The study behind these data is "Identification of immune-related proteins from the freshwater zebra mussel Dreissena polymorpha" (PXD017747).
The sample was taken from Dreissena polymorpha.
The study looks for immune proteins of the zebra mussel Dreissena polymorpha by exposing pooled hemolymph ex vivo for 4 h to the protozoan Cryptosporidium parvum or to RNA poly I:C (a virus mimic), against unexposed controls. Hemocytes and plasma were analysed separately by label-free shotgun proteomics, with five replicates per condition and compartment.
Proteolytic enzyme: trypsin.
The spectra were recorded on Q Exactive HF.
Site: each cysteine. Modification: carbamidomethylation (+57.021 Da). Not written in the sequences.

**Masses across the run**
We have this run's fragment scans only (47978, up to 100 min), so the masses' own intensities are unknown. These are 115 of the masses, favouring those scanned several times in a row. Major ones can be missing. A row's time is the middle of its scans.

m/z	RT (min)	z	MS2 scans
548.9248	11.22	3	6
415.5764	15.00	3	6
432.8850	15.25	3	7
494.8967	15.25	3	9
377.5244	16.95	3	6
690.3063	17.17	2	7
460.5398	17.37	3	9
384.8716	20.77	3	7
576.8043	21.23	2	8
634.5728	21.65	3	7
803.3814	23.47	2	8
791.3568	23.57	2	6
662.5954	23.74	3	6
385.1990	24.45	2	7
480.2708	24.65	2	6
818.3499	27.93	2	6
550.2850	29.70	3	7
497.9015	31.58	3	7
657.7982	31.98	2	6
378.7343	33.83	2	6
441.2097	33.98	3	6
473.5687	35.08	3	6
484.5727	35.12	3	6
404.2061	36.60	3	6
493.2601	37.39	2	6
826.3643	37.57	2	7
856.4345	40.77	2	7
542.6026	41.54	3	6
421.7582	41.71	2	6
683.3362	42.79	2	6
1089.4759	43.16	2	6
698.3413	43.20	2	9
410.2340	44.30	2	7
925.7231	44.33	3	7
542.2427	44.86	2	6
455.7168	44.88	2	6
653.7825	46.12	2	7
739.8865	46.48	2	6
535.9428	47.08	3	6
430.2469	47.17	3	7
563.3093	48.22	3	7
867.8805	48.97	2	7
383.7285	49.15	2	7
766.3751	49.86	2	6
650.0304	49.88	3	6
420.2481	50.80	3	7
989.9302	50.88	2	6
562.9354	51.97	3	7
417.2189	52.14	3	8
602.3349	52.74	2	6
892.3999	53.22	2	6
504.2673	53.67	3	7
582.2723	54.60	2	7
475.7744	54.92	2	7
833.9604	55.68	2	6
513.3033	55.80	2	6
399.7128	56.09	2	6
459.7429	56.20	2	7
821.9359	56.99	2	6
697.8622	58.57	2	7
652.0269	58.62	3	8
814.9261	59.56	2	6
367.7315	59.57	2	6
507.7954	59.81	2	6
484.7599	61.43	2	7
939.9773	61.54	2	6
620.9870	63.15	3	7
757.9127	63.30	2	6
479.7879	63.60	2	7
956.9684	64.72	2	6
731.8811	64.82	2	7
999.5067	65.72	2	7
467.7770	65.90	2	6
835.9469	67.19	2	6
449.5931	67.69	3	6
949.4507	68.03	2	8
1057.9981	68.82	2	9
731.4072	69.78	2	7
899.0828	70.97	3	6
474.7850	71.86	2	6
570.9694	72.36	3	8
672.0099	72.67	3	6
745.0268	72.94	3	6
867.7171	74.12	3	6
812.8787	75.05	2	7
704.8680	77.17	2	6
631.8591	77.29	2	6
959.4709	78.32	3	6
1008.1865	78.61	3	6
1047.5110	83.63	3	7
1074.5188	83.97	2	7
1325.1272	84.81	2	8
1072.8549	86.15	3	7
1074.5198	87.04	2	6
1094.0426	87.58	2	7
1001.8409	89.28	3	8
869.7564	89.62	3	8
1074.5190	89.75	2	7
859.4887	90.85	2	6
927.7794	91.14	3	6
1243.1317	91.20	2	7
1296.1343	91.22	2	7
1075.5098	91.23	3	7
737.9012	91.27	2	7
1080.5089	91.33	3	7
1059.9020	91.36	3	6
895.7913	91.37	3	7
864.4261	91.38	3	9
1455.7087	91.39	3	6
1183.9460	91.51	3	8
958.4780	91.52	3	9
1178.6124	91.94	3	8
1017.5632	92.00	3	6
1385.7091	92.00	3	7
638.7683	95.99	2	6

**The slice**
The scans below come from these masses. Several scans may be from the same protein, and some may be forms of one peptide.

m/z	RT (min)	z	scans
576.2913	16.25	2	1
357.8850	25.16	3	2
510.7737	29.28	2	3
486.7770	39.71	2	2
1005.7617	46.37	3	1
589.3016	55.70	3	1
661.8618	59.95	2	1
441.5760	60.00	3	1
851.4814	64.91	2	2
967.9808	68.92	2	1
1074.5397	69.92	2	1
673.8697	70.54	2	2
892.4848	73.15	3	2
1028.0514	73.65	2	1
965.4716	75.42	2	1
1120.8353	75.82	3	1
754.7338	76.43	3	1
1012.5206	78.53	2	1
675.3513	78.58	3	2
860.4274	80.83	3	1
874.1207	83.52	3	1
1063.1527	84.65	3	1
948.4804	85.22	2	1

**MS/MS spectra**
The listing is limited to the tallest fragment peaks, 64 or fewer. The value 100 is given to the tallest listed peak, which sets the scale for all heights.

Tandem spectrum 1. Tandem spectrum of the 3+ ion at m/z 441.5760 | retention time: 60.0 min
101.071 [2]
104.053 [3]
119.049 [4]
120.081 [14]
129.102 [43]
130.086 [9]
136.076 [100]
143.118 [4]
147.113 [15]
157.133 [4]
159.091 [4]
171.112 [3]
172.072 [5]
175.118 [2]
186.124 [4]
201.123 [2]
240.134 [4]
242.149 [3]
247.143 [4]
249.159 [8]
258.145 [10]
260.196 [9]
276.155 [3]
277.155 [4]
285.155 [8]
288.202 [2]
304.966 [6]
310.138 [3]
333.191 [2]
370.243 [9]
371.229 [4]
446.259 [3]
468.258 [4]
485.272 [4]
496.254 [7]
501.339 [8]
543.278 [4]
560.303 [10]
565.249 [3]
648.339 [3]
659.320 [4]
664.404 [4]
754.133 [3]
Marked peaks:
imm. Q	101.071
imm. F	120.081
y1-H2O	129.102
y1-NH3	130.086
imm. Y	136.076
y1	147.113
b2	186.124
internal IQ	242.149
internal YI-CO	249.159
y2	260.196
internal YI	277.155
b3	333.191
y3-H2O	370.243
y3-NH3	371.229
a4	468.258
b4	496.254
y4	501.339
b5	659.320
y5	664.404
Sequence: KGFYYYIQIK [confident, 99%]

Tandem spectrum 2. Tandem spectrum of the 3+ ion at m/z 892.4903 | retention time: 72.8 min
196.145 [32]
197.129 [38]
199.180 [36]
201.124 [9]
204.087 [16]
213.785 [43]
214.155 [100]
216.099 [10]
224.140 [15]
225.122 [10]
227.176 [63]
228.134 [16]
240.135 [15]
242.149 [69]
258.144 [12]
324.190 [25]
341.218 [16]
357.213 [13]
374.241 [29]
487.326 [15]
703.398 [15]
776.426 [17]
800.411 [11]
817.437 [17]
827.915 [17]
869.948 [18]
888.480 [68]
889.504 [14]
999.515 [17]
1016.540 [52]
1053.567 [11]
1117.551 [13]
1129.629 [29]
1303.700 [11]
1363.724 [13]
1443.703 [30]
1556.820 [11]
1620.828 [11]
Marked peaks:
a2	214.155
internal NT	216.099
b2-H2O	224.140
b2-NH3	225.122
internal IN	228.134
internal EK-H2O	240.135
b2	242.149
internal EK	258.144
b3-NH3	324.190
b3	341.218
y3-NH3	357.213
y3	374.241
y4	487.326
y6	703.398
y7-NH3	800.411
y7	817.437
y8	888.480
y9-NH3	999.515
y9	1016.540
y10	1129.629
y12	1363.724
y15	1620.828
Sequence: QIVVEKVEKEGASFIQANTDINIK selected as M+2 [fairly confident, 90%]

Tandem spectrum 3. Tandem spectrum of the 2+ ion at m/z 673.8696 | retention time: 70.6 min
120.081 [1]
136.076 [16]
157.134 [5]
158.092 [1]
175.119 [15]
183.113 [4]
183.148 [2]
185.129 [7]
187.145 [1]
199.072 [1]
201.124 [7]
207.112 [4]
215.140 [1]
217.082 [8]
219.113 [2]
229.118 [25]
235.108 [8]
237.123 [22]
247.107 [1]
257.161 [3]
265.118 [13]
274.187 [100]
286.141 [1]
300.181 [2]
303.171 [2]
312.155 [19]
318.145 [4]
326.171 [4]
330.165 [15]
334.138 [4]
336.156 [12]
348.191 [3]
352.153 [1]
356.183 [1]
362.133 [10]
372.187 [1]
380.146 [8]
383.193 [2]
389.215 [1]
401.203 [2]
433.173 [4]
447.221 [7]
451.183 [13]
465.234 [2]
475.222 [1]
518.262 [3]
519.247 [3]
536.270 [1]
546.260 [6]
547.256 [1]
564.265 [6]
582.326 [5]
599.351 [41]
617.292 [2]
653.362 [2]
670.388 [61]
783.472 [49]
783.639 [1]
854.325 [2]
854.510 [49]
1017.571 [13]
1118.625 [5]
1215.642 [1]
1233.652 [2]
Marked peaks:
imm. Y	136.076
internal AI-CO	157.134
y1-NH3	158.092
y1	175.119
internal AI	185.129
internal DT-H2O	199.072
a2	201.124
internal YA-CO	207.112
internal DT	217.082
b2	229.118
internal YA	235.108
internal TY-CO	237.123
internal TY-H2O	247.107
y2-NH3	257.161
internal TY	265.118
y2	274.187
b3-H2O	312.155
internal TYA-H2O	318.145
internal PID	326.171
b3	330.165
internal TYA	336.156
internal YAI	348.191
internal DTY-H2O	362.133
y3-NH3	372.187
internal DTY	380.146
y3	389.215
internal DTYA	451.183
b4-H2O	475.222
a5	536.270
b5-H2O	546.260
b5	564.265
y5-NH3	582.326
y5	599.351
y6-NH3	653.362
y6	670.388
y7	783.472
y8	854.510
y9	1017.571
y10	1118.625
y11-H2O	1215.642
y11	1233.652
Sequence: LDTYAIAPIDVR [confident, 99%]

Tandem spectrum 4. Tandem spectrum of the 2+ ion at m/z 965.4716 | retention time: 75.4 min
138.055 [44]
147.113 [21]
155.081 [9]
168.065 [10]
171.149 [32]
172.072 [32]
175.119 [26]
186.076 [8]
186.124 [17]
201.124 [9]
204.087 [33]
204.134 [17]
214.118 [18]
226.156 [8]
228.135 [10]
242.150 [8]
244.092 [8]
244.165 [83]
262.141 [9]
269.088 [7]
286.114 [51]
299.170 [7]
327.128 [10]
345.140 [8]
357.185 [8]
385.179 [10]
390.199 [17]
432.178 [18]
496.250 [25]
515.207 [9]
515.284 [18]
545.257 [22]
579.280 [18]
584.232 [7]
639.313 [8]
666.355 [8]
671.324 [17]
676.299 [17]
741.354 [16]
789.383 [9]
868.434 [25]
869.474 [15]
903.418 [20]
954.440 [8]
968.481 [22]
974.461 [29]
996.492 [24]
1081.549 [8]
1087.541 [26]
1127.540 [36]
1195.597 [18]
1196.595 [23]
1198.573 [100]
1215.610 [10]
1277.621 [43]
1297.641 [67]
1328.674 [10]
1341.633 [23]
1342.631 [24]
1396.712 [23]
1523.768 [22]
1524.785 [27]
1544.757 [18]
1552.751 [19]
Marked peaks:
y1	175.119
internal TQD-H2O	327.128
internal TQD	345.140
b4	432.178
y4	496.250
b5-H2O	515.207
y6	666.355
y8	868.434
y9	996.492
y10	1127.540
y11	1198.573
y12	1297.641
y13	1396.712
Sequence: STQDTVVAMQAMAVYSAR selected as M+1 [confident, 99%]

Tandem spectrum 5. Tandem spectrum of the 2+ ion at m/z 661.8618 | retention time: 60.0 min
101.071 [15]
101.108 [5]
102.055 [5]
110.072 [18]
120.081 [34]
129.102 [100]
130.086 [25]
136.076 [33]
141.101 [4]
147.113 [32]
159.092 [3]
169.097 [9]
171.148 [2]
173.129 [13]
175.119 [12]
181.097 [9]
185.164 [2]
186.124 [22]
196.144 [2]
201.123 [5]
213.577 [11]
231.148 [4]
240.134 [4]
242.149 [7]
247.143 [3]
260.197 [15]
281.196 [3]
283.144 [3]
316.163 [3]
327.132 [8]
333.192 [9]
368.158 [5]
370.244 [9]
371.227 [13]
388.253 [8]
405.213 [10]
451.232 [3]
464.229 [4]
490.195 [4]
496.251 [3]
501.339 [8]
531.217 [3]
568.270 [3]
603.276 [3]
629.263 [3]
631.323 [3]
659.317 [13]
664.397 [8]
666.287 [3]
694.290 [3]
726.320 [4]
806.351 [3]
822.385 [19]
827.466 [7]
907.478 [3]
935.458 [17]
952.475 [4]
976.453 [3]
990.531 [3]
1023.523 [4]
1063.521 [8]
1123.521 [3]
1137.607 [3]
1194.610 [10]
The same neutral mass as scan 1, in a different charge state and at about the same time. The peaks in common include that scan's b2, b3, b4, b5, y1, y2, y4 and y5.
Marked peaks:
imm. Q	101.071
a1	101.108
imm. F	120.081
y1-H2O	129.102
y1-NH3	130.086
imm. Y	136.076
y1	147.113
b2-NH3	169.097
b2	186.124
internal IQ	242.149
y2	260.197
b3-NH3	316.163
internal YY	327.132
b3	333.192
internal GFY	368.158
y3-H2O	370.244
y3-NH3	371.227
y3	388.253
internal YIQ	405.213
internal YYY	490.195
b4	496.251
y4	501.339
internal YYYI	603.276
a5	631.323
b5	659.317
y5	664.397
b6	822.385
y6	827.466
b7	935.458
y7	990.531
b8	1063.521
y8	1137.607
y9	1194.610
Sequence: KGFYYYIQIK [confident, 99%]

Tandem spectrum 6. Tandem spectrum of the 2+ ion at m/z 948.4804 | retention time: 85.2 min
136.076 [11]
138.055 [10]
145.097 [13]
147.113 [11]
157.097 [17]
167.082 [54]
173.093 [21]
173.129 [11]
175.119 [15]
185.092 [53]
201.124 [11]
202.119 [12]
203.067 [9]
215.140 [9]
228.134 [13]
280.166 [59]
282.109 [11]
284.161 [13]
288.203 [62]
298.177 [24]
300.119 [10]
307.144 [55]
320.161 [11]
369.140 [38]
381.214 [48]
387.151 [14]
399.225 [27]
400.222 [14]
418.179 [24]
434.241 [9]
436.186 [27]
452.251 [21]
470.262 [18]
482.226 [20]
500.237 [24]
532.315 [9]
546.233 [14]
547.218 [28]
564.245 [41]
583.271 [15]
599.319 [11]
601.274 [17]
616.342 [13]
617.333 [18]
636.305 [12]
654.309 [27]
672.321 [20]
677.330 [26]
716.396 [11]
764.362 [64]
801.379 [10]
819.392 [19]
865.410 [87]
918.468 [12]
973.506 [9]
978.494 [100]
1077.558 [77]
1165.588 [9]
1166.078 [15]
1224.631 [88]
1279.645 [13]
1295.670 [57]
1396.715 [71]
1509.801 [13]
Marked peaks:
internal TA-CO	145.097
y1	147.113
internal PS-CO	157.097
internal PS-H2O	167.082
internal TA	173.093
internal SL-CO	173.129
internal PS	185.092
internal SL	201.124
b2	203.067
internal LT	215.140
internal PSL-H2O	280.166
b3-H2O	282.109
internal PSL	298.177
b3	300.119
y2	307.144
internal TAF	320.161
b4-H2O	369.140
b4	387.151
internal PSLT	399.225
y3-H2O	418.179
y3	436.186
internal PSLTA	470.262
b5-H2O	482.226
b5	500.237
y4-H2O	546.233
y4-NH3	547.218
y4	564.245
b6-H2O	583.271
internal PSLTAF	617.333
b7-H2O	654.309
b7	672.321
y5	677.330
y6	764.362
b8-H2O	801.379
b8	819.392
y7	865.410
y8	978.494
y9	1077.558
y10	1224.631
y11	1295.670
y12	1396.715
y13	1509.801
Sequence: SDPSLTAFVLTSLQECK [fairly confident, 90%]

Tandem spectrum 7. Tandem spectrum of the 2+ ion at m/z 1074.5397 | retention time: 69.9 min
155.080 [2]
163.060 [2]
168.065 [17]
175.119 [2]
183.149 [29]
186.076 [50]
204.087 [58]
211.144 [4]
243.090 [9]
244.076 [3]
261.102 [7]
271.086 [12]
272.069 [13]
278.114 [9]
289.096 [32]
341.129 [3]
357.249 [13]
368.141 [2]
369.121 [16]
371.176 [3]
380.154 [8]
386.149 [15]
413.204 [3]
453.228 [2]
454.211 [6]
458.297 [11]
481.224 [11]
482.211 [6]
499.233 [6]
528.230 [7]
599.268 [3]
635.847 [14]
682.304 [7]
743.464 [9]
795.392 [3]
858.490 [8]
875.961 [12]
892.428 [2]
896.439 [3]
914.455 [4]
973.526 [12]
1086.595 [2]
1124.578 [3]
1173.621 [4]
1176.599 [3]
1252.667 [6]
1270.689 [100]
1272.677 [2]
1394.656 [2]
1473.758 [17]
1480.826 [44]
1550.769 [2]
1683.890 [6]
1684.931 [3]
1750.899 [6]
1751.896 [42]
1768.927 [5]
Marked peaks: nothing assigned
Sequence: unknown

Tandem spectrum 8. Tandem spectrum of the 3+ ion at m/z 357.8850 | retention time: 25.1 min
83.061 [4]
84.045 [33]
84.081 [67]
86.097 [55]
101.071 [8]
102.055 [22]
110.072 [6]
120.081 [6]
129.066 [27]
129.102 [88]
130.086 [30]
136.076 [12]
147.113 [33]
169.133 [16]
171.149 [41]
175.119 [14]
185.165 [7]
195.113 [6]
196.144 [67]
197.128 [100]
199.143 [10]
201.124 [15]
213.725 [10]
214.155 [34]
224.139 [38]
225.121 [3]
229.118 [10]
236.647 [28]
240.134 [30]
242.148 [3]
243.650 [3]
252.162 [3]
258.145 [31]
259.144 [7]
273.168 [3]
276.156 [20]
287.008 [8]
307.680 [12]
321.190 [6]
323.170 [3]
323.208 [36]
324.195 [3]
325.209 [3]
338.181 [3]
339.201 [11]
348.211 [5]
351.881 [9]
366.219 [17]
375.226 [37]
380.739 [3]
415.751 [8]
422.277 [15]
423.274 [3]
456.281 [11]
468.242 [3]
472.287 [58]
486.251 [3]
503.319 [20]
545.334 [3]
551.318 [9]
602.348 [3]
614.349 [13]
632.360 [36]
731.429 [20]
Marked peaks:
imm. E-H2O	84.045
imm. K-NH3	84.081
imm. L/I	86.097
a1	101.071
imm. E	102.055
y1-H2O	129.102
y1-NH3	130.086
y1	147.113
internal VV-CO	171.149
internal VV	199.143
internal VE-CO	201.124
a2	214.155
b2-H2O	224.139
b2-NH3	225.121
internal VE	229.118
b2	242.148
y4-NH3(2+)	243.650
y4(2+)	252.162
y2-H2O	258.145
y2	276.156
y5-H2O(2+)	307.680
b3-H2O	323.208
b3-NH3	324.195
parent-H2O(3+)	351.881
y6(2+)	366.219
y3	375.226
y7(2+)	415.751
b4-H2O	422.277
internal VVEK	456.281
y8(2+)	472.287
y4	503.319
b5-H2O	551.318
y5-H2O	614.349
y5	632.360
y6	731.429
Sequence: QIVVEKVEK [confident, 99%]

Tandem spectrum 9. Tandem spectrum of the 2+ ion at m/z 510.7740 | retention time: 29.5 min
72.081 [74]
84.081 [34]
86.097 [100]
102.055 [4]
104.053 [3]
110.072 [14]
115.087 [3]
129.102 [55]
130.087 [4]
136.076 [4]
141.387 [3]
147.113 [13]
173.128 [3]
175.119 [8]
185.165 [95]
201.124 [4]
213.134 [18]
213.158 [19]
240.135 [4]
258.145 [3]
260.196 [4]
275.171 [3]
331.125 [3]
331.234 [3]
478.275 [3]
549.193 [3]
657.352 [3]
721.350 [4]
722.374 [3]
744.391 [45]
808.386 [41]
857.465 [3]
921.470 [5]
Marked peaks:
imm. V	72.081
imm. K-NH3	84.081
imm. L/I	86.097
imm. E	102.055
imm. M	104.053
y1-H2O	129.102
y1-NH3	130.087
y1	147.113
internal LS-CO	173.128
a2	185.165
internal LS	201.124
b2	213.158
y2	260.196
internal SNE	331.125
y3	331.234
y4	478.275
y6-CH4SO	657.352
y6	721.350
y7-CH4SO	744.391
y7	808.386
y8	921.470
Sequence: VLSNEM(+15.99)ALK [confident, 99%]

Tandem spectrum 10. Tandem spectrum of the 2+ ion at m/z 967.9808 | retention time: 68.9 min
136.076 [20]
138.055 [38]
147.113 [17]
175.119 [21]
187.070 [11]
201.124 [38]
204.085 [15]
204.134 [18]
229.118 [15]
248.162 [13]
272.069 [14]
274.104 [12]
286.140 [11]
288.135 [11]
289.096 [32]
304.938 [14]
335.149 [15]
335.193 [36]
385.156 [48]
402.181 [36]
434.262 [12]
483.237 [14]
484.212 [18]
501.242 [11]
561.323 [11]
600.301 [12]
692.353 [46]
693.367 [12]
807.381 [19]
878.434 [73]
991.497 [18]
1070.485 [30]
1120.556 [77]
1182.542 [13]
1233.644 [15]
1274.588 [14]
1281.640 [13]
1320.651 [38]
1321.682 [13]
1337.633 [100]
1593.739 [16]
Marked peaks:
y1	147.113
internal GE	187.070
a2	201.124
b2	229.118
y2	248.162
internal SGE	274.104
y3	335.193
y4	434.262
y7	692.353
y8	807.381
y9	878.434
y10	991.497
y11	1120.556
y12	1233.644
y13	1320.651
y16	1593.739
Sequence: LDISGESIELADSGNVSTK [confident, 99%]

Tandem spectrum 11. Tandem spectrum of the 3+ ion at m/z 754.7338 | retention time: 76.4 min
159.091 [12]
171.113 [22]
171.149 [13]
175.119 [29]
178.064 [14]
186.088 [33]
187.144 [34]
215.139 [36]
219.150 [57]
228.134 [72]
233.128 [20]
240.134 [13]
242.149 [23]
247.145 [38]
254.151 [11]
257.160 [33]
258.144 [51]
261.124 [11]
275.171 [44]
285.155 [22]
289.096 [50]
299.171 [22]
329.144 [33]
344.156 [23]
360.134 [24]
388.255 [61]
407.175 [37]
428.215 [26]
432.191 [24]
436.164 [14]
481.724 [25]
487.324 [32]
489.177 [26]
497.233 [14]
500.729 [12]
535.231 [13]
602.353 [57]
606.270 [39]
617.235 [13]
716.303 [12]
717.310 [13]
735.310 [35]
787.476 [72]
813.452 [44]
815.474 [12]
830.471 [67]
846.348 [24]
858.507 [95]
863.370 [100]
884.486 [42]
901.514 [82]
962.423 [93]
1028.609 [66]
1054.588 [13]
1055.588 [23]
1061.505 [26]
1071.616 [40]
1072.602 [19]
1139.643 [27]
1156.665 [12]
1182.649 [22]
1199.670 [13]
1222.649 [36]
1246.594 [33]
Marked peaks:
a2	219.150
b2	247.145
y2-H2O	257.160
y2-NH3	258.144
y2	275.171
internal QAE	329.144
internal CQA	360.134
y3	388.255
b3	407.175
internal KPDS	428.215
internal FCQ	436.164
internal CQAE	489.177
b4	535.231
b5	606.270
b6-H2O	717.310
b6	735.310
b7-NH3	846.348
b7	863.370
Sequence: VFCQAEQIVTGLVKPDSLQK selected as M+2 [leaning, 65%] / VFCQAEQ(+0.98)IVTGLVKPDSLQK selected as M+1 [doubtful, 25%]

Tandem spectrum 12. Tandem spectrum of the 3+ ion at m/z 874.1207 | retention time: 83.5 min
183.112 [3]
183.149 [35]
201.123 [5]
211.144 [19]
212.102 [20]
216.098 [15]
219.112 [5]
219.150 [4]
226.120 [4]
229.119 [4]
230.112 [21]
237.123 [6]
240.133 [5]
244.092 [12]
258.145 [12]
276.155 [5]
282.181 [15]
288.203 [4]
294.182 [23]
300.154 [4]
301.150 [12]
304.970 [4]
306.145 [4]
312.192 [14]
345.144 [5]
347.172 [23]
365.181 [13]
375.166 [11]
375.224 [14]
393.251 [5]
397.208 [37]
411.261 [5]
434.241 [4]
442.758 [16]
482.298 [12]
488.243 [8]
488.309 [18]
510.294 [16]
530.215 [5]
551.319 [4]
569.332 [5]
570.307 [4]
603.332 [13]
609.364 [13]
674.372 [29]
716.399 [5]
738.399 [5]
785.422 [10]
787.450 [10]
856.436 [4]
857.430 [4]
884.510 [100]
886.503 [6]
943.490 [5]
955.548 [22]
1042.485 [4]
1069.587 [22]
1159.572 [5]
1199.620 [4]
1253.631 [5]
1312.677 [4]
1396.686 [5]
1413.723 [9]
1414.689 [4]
Marked peaks:
internal TV-H2O	183.112
internal PI-CO	183.149
internal TV	201.123
internal PI	211.144
b3-H2O	212.102
internal TN	216.098
internal AF	219.112
internal DI	229.119
b3	230.112
internal NE	244.092
y2-H2O	258.145
y2	276.155
internal API	282.181
internal PIT-H2O	294.182
internal IAD	300.154
internal SAF	306.145
internal PIT	312.192
b4-H2O	375.166
y3	375.224
internal PIAD	397.208
internal PITV	411.261
y8-NH3(2+)	434.241
y8(2+)	442.758
y4	488.309
internal PIADI	510.294
internal PITVSA	569.332
y5	603.332
internal PIADIV	609.364
y6	674.372
b8-H2O	785.422
y7	787.450
y16-NH3(2+)	857.430
y8	884.510
b10-H2O	943.490
y9	955.548
y10	1069.587
y12	1312.677
y13-NH3	1396.686
y13	1413.723
Sequence: AGTYPITVSAFVTNENAPIADIVEK [confident, 99%]

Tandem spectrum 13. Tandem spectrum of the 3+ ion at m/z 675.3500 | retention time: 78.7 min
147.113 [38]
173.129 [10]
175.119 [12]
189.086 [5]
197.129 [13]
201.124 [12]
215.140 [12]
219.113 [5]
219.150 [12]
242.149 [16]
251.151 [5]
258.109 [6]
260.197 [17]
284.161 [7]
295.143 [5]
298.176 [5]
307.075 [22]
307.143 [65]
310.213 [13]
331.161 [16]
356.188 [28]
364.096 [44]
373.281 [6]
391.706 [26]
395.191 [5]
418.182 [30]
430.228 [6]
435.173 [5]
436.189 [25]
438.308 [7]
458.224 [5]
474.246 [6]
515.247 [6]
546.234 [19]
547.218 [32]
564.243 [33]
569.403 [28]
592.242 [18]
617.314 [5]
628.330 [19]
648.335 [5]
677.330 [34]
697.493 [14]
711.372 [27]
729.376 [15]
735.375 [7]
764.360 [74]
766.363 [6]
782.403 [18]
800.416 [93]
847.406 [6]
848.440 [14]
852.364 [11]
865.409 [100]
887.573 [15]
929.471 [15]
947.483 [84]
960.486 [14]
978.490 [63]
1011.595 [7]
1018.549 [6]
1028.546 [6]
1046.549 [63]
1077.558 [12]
Relative to scan 6, this peptide measures about 128.08 Da heavier. Shared peaks include scan 6's y2, y3, y4, y5, y6, y7, y8 and y9. Shifted by that mass: scan 6's b5 to 628.330 (b6 here), b7 to 800.416 (b8 here), b8 to 947.483 (b9 here).
Marked peaks:
y1	147.113
internal SL-CO	173.129
internal TS	189.086
internal LT-H2O	197.129
internal SL	201.124
internal LT	215.140
internal AF	219.113
internal LQ	242.149
internal QE	258.109
internal PSL	298.176
y2	307.143
b3	331.161
b7-H2O(2+)	356.188
b8-H2O(2+)	391.706
internal TSLQ	430.228
y3	436.189
internal SLQE	458.224
b9(2+)	474.246
b5	515.247
y4-H2O	546.234
y4-NH3	547.218
y4	564.243
b6	628.330
y11(2+)	648.335
y5	677.330
b7-H2O	711.372
b7	729.376
y6	764.360
b8-H2O	782.403
b8	800.416
y7-H2O	847.406
y7	865.409
b9-H2O	929.471
b9	947.483
y8-H2O	960.486
y8	978.490
a10	1018.549
b10-H2O	1028.546
b10	1046.549
y9	1077.558
Sequence: KSDPSLTAFVLTSLQECK [confident, 99%]

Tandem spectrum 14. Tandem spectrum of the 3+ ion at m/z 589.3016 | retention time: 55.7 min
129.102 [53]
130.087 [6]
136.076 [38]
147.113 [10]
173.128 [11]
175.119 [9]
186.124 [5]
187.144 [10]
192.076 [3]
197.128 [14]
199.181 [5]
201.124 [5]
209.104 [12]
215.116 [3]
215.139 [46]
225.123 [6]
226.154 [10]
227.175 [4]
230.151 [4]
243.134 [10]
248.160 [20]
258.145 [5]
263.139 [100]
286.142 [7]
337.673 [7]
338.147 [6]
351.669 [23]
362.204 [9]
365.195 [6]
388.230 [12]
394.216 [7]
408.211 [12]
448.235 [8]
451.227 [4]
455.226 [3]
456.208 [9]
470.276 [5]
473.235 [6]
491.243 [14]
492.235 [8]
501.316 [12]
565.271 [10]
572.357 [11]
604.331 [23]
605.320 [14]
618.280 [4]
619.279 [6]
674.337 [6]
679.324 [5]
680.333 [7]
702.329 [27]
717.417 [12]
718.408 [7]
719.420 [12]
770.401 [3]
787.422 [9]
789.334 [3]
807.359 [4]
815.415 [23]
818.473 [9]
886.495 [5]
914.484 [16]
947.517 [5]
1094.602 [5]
Marked peaks: nothing assigned
Sequence: not identified

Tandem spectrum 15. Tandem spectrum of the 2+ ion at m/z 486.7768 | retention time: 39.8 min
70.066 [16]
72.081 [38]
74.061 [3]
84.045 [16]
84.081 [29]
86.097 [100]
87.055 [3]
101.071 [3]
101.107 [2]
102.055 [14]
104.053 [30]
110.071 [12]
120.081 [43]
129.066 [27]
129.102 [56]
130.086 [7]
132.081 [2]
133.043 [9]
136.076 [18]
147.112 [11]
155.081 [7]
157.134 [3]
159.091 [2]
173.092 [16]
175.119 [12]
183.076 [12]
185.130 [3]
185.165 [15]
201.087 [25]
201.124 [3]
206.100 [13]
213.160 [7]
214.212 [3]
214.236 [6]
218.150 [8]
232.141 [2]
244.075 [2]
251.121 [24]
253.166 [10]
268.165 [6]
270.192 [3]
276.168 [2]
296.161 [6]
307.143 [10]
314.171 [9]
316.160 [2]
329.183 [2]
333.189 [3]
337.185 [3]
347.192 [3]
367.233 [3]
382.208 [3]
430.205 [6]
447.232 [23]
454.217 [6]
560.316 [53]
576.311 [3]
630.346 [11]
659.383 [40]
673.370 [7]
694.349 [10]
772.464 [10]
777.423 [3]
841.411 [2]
Marked peaks:
imm. V	72.081
imm. T	74.061
imm. E-H2O	84.045
imm. L/I	86.097
imm. N	87.055
a1	102.055
internal AI-CO	157.134
a2	173.092
y1	175.119
b2-H2O	183.076
internal AI	185.130
internal IV-CO	185.165
b2	201.087
internal IV	213.160
y2	232.141
b3-H2O	296.161
b3	314.171
y3-NH3	316.160
internal INT	329.183
y3	333.189
y4-NH3	430.205
y4	447.232
y5	560.316
y6	659.383
y7	772.464
Sequence: EAIVINTGR [confident, 99%]

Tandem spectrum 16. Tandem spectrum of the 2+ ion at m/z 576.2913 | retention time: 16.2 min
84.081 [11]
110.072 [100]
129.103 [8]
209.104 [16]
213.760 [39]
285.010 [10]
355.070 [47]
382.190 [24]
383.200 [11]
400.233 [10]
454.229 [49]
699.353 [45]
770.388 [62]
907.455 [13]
Marked peaks:
imm. H	110.072
internal HA	209.104
b3	382.190
y4-NH3	383.200
y4	400.233
y9(2+)	454.229
y7	699.353
y8	770.388
y9	907.455
Sequence: MLHANGQPAGR [fairly confident, 90%]

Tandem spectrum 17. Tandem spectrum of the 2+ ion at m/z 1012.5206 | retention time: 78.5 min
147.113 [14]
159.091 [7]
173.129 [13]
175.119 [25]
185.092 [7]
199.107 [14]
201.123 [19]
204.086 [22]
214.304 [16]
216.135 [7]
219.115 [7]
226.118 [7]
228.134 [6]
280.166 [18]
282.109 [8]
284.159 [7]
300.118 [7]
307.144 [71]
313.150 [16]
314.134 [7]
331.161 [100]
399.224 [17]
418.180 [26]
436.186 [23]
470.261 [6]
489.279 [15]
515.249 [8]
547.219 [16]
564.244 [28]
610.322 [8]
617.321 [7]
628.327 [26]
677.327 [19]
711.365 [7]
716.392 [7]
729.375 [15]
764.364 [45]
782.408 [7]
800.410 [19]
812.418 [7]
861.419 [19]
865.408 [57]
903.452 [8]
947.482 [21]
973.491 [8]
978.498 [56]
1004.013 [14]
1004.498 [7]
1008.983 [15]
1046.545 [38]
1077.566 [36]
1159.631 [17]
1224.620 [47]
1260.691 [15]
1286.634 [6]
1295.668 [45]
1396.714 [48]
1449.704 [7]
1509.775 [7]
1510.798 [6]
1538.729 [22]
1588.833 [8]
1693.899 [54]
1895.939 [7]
The same neutral mass as scan 13, at another charge and at about the same time. Shared peaks include scan 13's y2, y3, y4, y5, y6, y7, y8 and y9.
Marked peaks:
y1	147.113
internal SL-CO	173.129
internal PS	185.092
b2-NH3	199.107
internal SL	201.123
b2	216.135
internal SDP-H2O	282.109
internal SDP	300.118
y2	307.144
b3-H2O	313.150
b3-NH3	314.134
b3	331.161
internal PSLT	399.224
y3-H2O	418.180
y3	436.186
internal PSLTA	470.261
b5	515.249
y4-NH3	547.219
y4	564.244
b6-H2O	610.322
b6	628.327
y5	677.327
b7-H2O	711.365
b7	729.375
y6	764.364
b8-H2O	782.408
b8	800.410
y7	865.408
b9	947.482
y8	978.498
parent-NH3(2+)	1004.013
b10	1046.545
y9	1077.566
b11	1159.631
y10	1224.620
b12	1260.691
y11	1295.668
y12	1396.714
y13	1509.775
b15	1588.833
y15	1693.899
y17	1895.939
Sequence: KSDPSLTAFVLTSLQECK [confident, 99%]

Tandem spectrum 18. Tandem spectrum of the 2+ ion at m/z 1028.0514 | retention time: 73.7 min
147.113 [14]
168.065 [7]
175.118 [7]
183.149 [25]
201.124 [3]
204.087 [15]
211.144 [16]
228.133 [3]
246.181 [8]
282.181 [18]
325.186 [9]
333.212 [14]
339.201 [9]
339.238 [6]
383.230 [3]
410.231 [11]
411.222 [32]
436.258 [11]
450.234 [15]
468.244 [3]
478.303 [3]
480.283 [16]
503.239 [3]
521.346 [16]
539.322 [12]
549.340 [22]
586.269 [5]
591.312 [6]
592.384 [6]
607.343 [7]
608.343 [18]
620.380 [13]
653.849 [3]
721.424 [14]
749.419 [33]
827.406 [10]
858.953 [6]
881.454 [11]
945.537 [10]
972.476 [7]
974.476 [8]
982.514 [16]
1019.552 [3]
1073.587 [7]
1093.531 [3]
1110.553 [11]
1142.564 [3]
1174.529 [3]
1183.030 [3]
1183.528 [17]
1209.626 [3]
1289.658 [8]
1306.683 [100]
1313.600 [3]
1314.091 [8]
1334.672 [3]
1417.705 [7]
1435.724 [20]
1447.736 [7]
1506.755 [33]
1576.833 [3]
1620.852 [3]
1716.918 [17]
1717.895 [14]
Marked peaks:
y1	147.113
internal PI-CO	183.149
internal PI	211.144
internal VQ	228.133
y2	246.181
internal PIA	282.181
internal PVQ	325.186
y3	333.212
b3	339.201
internal KPI	339.238
internal PIAE	411.222
b4	436.258
y4	480.283
a5	521.346
b5	549.340
internal PVQTC	586.269
y5-NH3	591.312
a6	592.384
internal PIAEPV	607.343
y5	608.343
b6	620.380
y11(2+)	653.849
y6	721.424
b7	749.419
y15(2+)	858.953
y7	881.454
b9	945.537
y8	982.514
parent-NH3(2+)	1019.552
b10	1073.587
y9-NH3	1093.531
y9	1110.553
y10	1209.626
y11-NH3	1289.658
y11	1306.683
b12	1334.672
y12-H2O	1417.705
y12	1435.724
b13	1447.736
y13	1506.755
y15	1716.918
Sequence: (-17.03)-QVKPIAEPVQTCIQFSVK [confident, 99%]

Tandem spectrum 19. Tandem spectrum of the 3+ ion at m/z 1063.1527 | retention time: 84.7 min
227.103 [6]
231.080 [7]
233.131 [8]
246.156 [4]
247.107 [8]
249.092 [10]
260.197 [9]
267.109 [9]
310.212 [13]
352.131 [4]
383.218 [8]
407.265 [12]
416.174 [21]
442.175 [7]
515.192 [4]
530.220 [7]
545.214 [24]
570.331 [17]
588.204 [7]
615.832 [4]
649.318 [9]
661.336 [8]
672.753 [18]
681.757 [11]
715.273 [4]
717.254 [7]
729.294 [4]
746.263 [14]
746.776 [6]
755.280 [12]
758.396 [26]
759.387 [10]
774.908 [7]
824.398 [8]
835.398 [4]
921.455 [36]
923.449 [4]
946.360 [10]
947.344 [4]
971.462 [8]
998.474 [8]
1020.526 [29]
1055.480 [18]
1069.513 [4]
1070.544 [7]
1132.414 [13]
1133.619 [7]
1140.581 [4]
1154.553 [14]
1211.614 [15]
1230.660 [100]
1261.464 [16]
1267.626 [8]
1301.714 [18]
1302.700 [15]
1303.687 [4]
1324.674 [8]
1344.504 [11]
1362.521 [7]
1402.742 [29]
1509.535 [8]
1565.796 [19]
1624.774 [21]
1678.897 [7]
Marked peaks:
internal EP	227.103
internal TM(+15.99)-H2O	231.080
internal TM(+15.99)	249.092
y2	260.197
internal PIV	310.212
internal YGM	352.131
y3	407.265
y4	570.331
y10(2+)	615.832
internal PIVYGM	661.336
y6	758.396
y13-NH3(2+)	774.908
y7	921.455
b8	947.344
y8	1020.526
y9	1133.619
y10	1230.660
b11	1261.464
y11	1301.714
b12-H2O	1344.504
b12	1362.521
y12	1402.742
b13	1509.535
y13	1565.796
y14	1678.897
Sequence: MFN(-17.03)EPQGCGEQTM(+15.99)IYTAPIVYGMYFLK [tentative, 45%] / MFNEPQGCGEQ(-17.03)TM(+15.99)IYTAPIVYGMYFLK [doubtful, 15%] / MFNEPQ(-17.03)GCGEQTM(+15.99)IYTAPIVYGMYFLK [doubtful, 10%]

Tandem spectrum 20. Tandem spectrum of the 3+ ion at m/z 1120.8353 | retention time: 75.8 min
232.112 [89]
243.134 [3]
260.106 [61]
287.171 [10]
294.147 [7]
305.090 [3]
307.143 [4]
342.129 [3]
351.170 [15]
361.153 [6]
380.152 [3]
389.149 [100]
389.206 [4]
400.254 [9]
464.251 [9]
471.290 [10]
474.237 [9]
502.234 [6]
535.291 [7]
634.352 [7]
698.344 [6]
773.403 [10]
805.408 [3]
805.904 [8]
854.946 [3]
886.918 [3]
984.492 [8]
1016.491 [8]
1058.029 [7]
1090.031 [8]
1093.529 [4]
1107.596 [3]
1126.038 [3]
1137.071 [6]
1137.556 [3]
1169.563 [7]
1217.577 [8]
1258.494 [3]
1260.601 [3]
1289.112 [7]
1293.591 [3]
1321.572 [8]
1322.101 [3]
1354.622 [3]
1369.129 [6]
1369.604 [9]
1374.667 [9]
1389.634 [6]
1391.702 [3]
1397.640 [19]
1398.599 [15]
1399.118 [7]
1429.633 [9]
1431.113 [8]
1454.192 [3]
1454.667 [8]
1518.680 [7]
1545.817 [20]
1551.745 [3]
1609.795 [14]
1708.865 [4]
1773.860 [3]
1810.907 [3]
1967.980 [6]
Marked peaks: nothing assigned
Sequence: none found

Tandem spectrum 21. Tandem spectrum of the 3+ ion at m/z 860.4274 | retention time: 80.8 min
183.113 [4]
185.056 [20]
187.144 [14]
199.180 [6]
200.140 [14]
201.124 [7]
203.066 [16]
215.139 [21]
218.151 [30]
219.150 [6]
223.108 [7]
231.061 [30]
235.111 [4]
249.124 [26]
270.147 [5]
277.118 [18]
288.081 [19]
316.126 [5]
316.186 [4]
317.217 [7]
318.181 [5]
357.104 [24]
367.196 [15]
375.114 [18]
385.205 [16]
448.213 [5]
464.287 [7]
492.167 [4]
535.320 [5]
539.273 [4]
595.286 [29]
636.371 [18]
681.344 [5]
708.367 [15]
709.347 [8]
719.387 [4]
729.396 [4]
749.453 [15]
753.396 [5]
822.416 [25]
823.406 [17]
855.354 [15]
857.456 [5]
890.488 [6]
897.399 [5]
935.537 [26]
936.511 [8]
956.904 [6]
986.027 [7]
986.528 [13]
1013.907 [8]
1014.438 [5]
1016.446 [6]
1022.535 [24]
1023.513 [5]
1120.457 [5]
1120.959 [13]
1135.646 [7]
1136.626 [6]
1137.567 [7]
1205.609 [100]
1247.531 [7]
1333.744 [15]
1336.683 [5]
Marked peaks:
y2-H2O	200.140
y2-NH3	201.124
a2	203.066
y2	218.151
b2	231.061
b3	288.081
y3	317.217
internal AFV	318.181
b4-H2O	357.104
b4	375.114
y4	464.287
y5	535.320
y6	636.371
y7	749.453
y15(2+)	857.456
y8	935.537
y17(2+)	986.027
y17(2+) iso1	986.528
y10	1135.646
y12	1333.744
Sequence: DDGSYAAWKDHPTSLWLTAFVAK [confident, 99%]

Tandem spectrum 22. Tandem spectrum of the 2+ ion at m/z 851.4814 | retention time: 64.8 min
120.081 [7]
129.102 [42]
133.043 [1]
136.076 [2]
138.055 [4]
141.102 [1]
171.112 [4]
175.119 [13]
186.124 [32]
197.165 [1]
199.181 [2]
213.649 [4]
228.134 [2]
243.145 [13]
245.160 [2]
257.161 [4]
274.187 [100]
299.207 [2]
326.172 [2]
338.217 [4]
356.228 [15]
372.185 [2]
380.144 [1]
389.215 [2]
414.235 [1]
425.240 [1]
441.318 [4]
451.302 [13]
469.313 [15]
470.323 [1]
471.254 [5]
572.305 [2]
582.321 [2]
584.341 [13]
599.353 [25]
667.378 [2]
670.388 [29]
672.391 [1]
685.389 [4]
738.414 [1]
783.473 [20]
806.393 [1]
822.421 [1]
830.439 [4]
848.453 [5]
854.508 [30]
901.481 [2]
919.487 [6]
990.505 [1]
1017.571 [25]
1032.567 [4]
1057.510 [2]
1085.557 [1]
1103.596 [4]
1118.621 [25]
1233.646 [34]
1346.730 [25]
Relative to scan 3, the neutral mass is about 355.22 Da heavier. The peaks in common include that scan's y3, y5, y6, y7, y8, y9, y10 and y11. Moved by the same mass: that scan's b2 to 584.341 (b6 here), b3 to 685.389 (b7 here), b5 to 919.487 (b9 here).
Marked peaks:
imm. Y	136.076
b2	171.112
y1	175.119
internal GK	186.124
b3	228.134
internal GGK	243.145
y2-NH3	257.161
y2	274.187
internal GKL	299.207
internal PID	326.172
b4-H2O	338.217
b4	356.228
y3-NH3	372.185
internal DTY	380.144
y3	389.215
internal GKLD	414.235
internal PIDV	425.240
a5	441.318
b5-H2O	451.302
b5	469.313
y5-NH3	582.321
b6	584.341
y5	599.353
b7-H2O	667.378
y6	670.388
b7	685.389
y7	783.473
b8-H2O	830.439
b8	848.453
y8	854.508
b9-H2O	901.481
b9	919.487
y9	1017.571
b10	1032.567
y10	1118.621
y11	1233.646
y12	1346.730
Sequence: LGGKLDTYAIAPIDVR [confident, 99%]

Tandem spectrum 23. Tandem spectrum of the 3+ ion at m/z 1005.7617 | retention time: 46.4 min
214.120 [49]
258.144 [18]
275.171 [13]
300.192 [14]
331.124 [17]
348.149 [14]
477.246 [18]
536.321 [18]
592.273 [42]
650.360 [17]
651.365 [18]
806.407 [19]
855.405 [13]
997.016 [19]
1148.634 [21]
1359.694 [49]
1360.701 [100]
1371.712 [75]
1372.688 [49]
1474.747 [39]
Marked peaks:
y2-NH3	258.144
y2	275.171
b3	331.124
y4	477.246
y5	592.273
Sequence: SDQCQCM(+15.99)QSQCSKPVNQELVDMAQK [tentative, 60%]
Likely also present: SIVVHNPDGSKLSCAVIGR, 2+, precursor 1005.03. Ions: b3 300.192, b5 536.321, b6 650.360, y13 1359.694

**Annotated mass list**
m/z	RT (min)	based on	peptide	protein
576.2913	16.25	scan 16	MLHANGQPAGR	NTR domain-containing protein (A0A9D4DN93)
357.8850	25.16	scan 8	QIVVEKVEK	NTR domain-containing protein (A0A9D4DN93)
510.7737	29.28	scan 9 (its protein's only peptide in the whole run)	VLSNEM(+15.99)ALK	Uncharacterized protein (A0A9D3Y7F7) (rests on one peptide)
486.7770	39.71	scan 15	EAIVINTGR	Glyoxylate reductase/hydroxypyruvate reductase (A0A9D4IZM8)
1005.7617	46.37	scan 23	SDQCQCM(+15.99)QSQCSKPVNQELVDMAQK (uncertain)	a variant or close relative of NTR domain-containing protein (A0A9D4DN93), if the peptide is right
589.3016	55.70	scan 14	unlabelled	-
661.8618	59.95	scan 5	KGFYYYIQIK	a variant or close relative of NTR domain-containing protein (A0A9D4DN93)
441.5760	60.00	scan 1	KGFYYYIQIK	a variant or close relative of NTR domain-containing protein (A0A9D4DN93)
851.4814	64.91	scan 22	LGGKLDTYAIAPIDVR	a variant or close relative of NTR domain-containing protein (A0A9D4DN93)
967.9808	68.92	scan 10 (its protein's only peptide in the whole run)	LDISGESIELADSGNVSTK	ADF-H domain-containing protein (A0A9D4K0W8) (rests on one peptide)
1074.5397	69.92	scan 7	unlabelled	-
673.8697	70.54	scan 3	LDTYAIAPIDVR	NTR domain-containing protein (A0A9D4DN93)
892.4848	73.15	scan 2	QIVVEKVEKEGASFIQANTDINIK selected as M+2	NTR domain-containing protein (A0A9D4DN93)
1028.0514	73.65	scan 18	(-17.03)-QVKPIAEPVQTCIQFSVK	a variant or close relative of NTR domain-containing protein (A0A9D4DN93)
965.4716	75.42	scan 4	STQDTVVAMQAMAVYSAR selected as M+1	a variant or close relative of NTR domain-containing protein (A0A9D4DN93)
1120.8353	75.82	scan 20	unlabelled	-
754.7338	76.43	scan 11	VFCQAEQIVTGLVKPDSLQK selected as M+2 (uncertain)	a variant or close relative of NTR domain-containing protein (A0A9D4DN93)
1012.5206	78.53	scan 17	KSDPSLTAFVLTSLQECK	a variant or close relative of NTR domain-containing protein (A0A9D4DN93)
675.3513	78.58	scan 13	KSDPSLTAFVLTSLQECK	a variant or close relative of NTR domain-containing protein (A0A9D4DN93)
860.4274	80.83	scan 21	DDGSYAAWKDHPTSLWLTAFVAK	a variant or close relative of NTR domain-containing protein (A0A9D4DN93)
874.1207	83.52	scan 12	AGTYPITVSAFVTNENAPIADIVEK	a variant or close relative of NTR domain-containing protein (A0A9D4DN93)
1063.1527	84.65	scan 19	MFN(-17.03)EPQGCGEQTM(+15.99)IYTAPIVYGMYFLK (only a guess)	a variant or close relative of NTR domain-containing protein (A0A9D4DN93), if the peptide is right
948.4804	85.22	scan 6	SDPSLTAFVLTSLQECK	a variant or close relative of NTR domain-containing protein (A0A9D4DN93)

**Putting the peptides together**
- Scans 1, 2, 3, 4, 5, 6, 8, 11, 12, 13, 16, 17, 18, 21 and 22: 13 peptides of NTR domain-containing protein (DPMN_187031, A0A9D4DN93) or of its close relatives. Scans 19 and 23 may belong here too.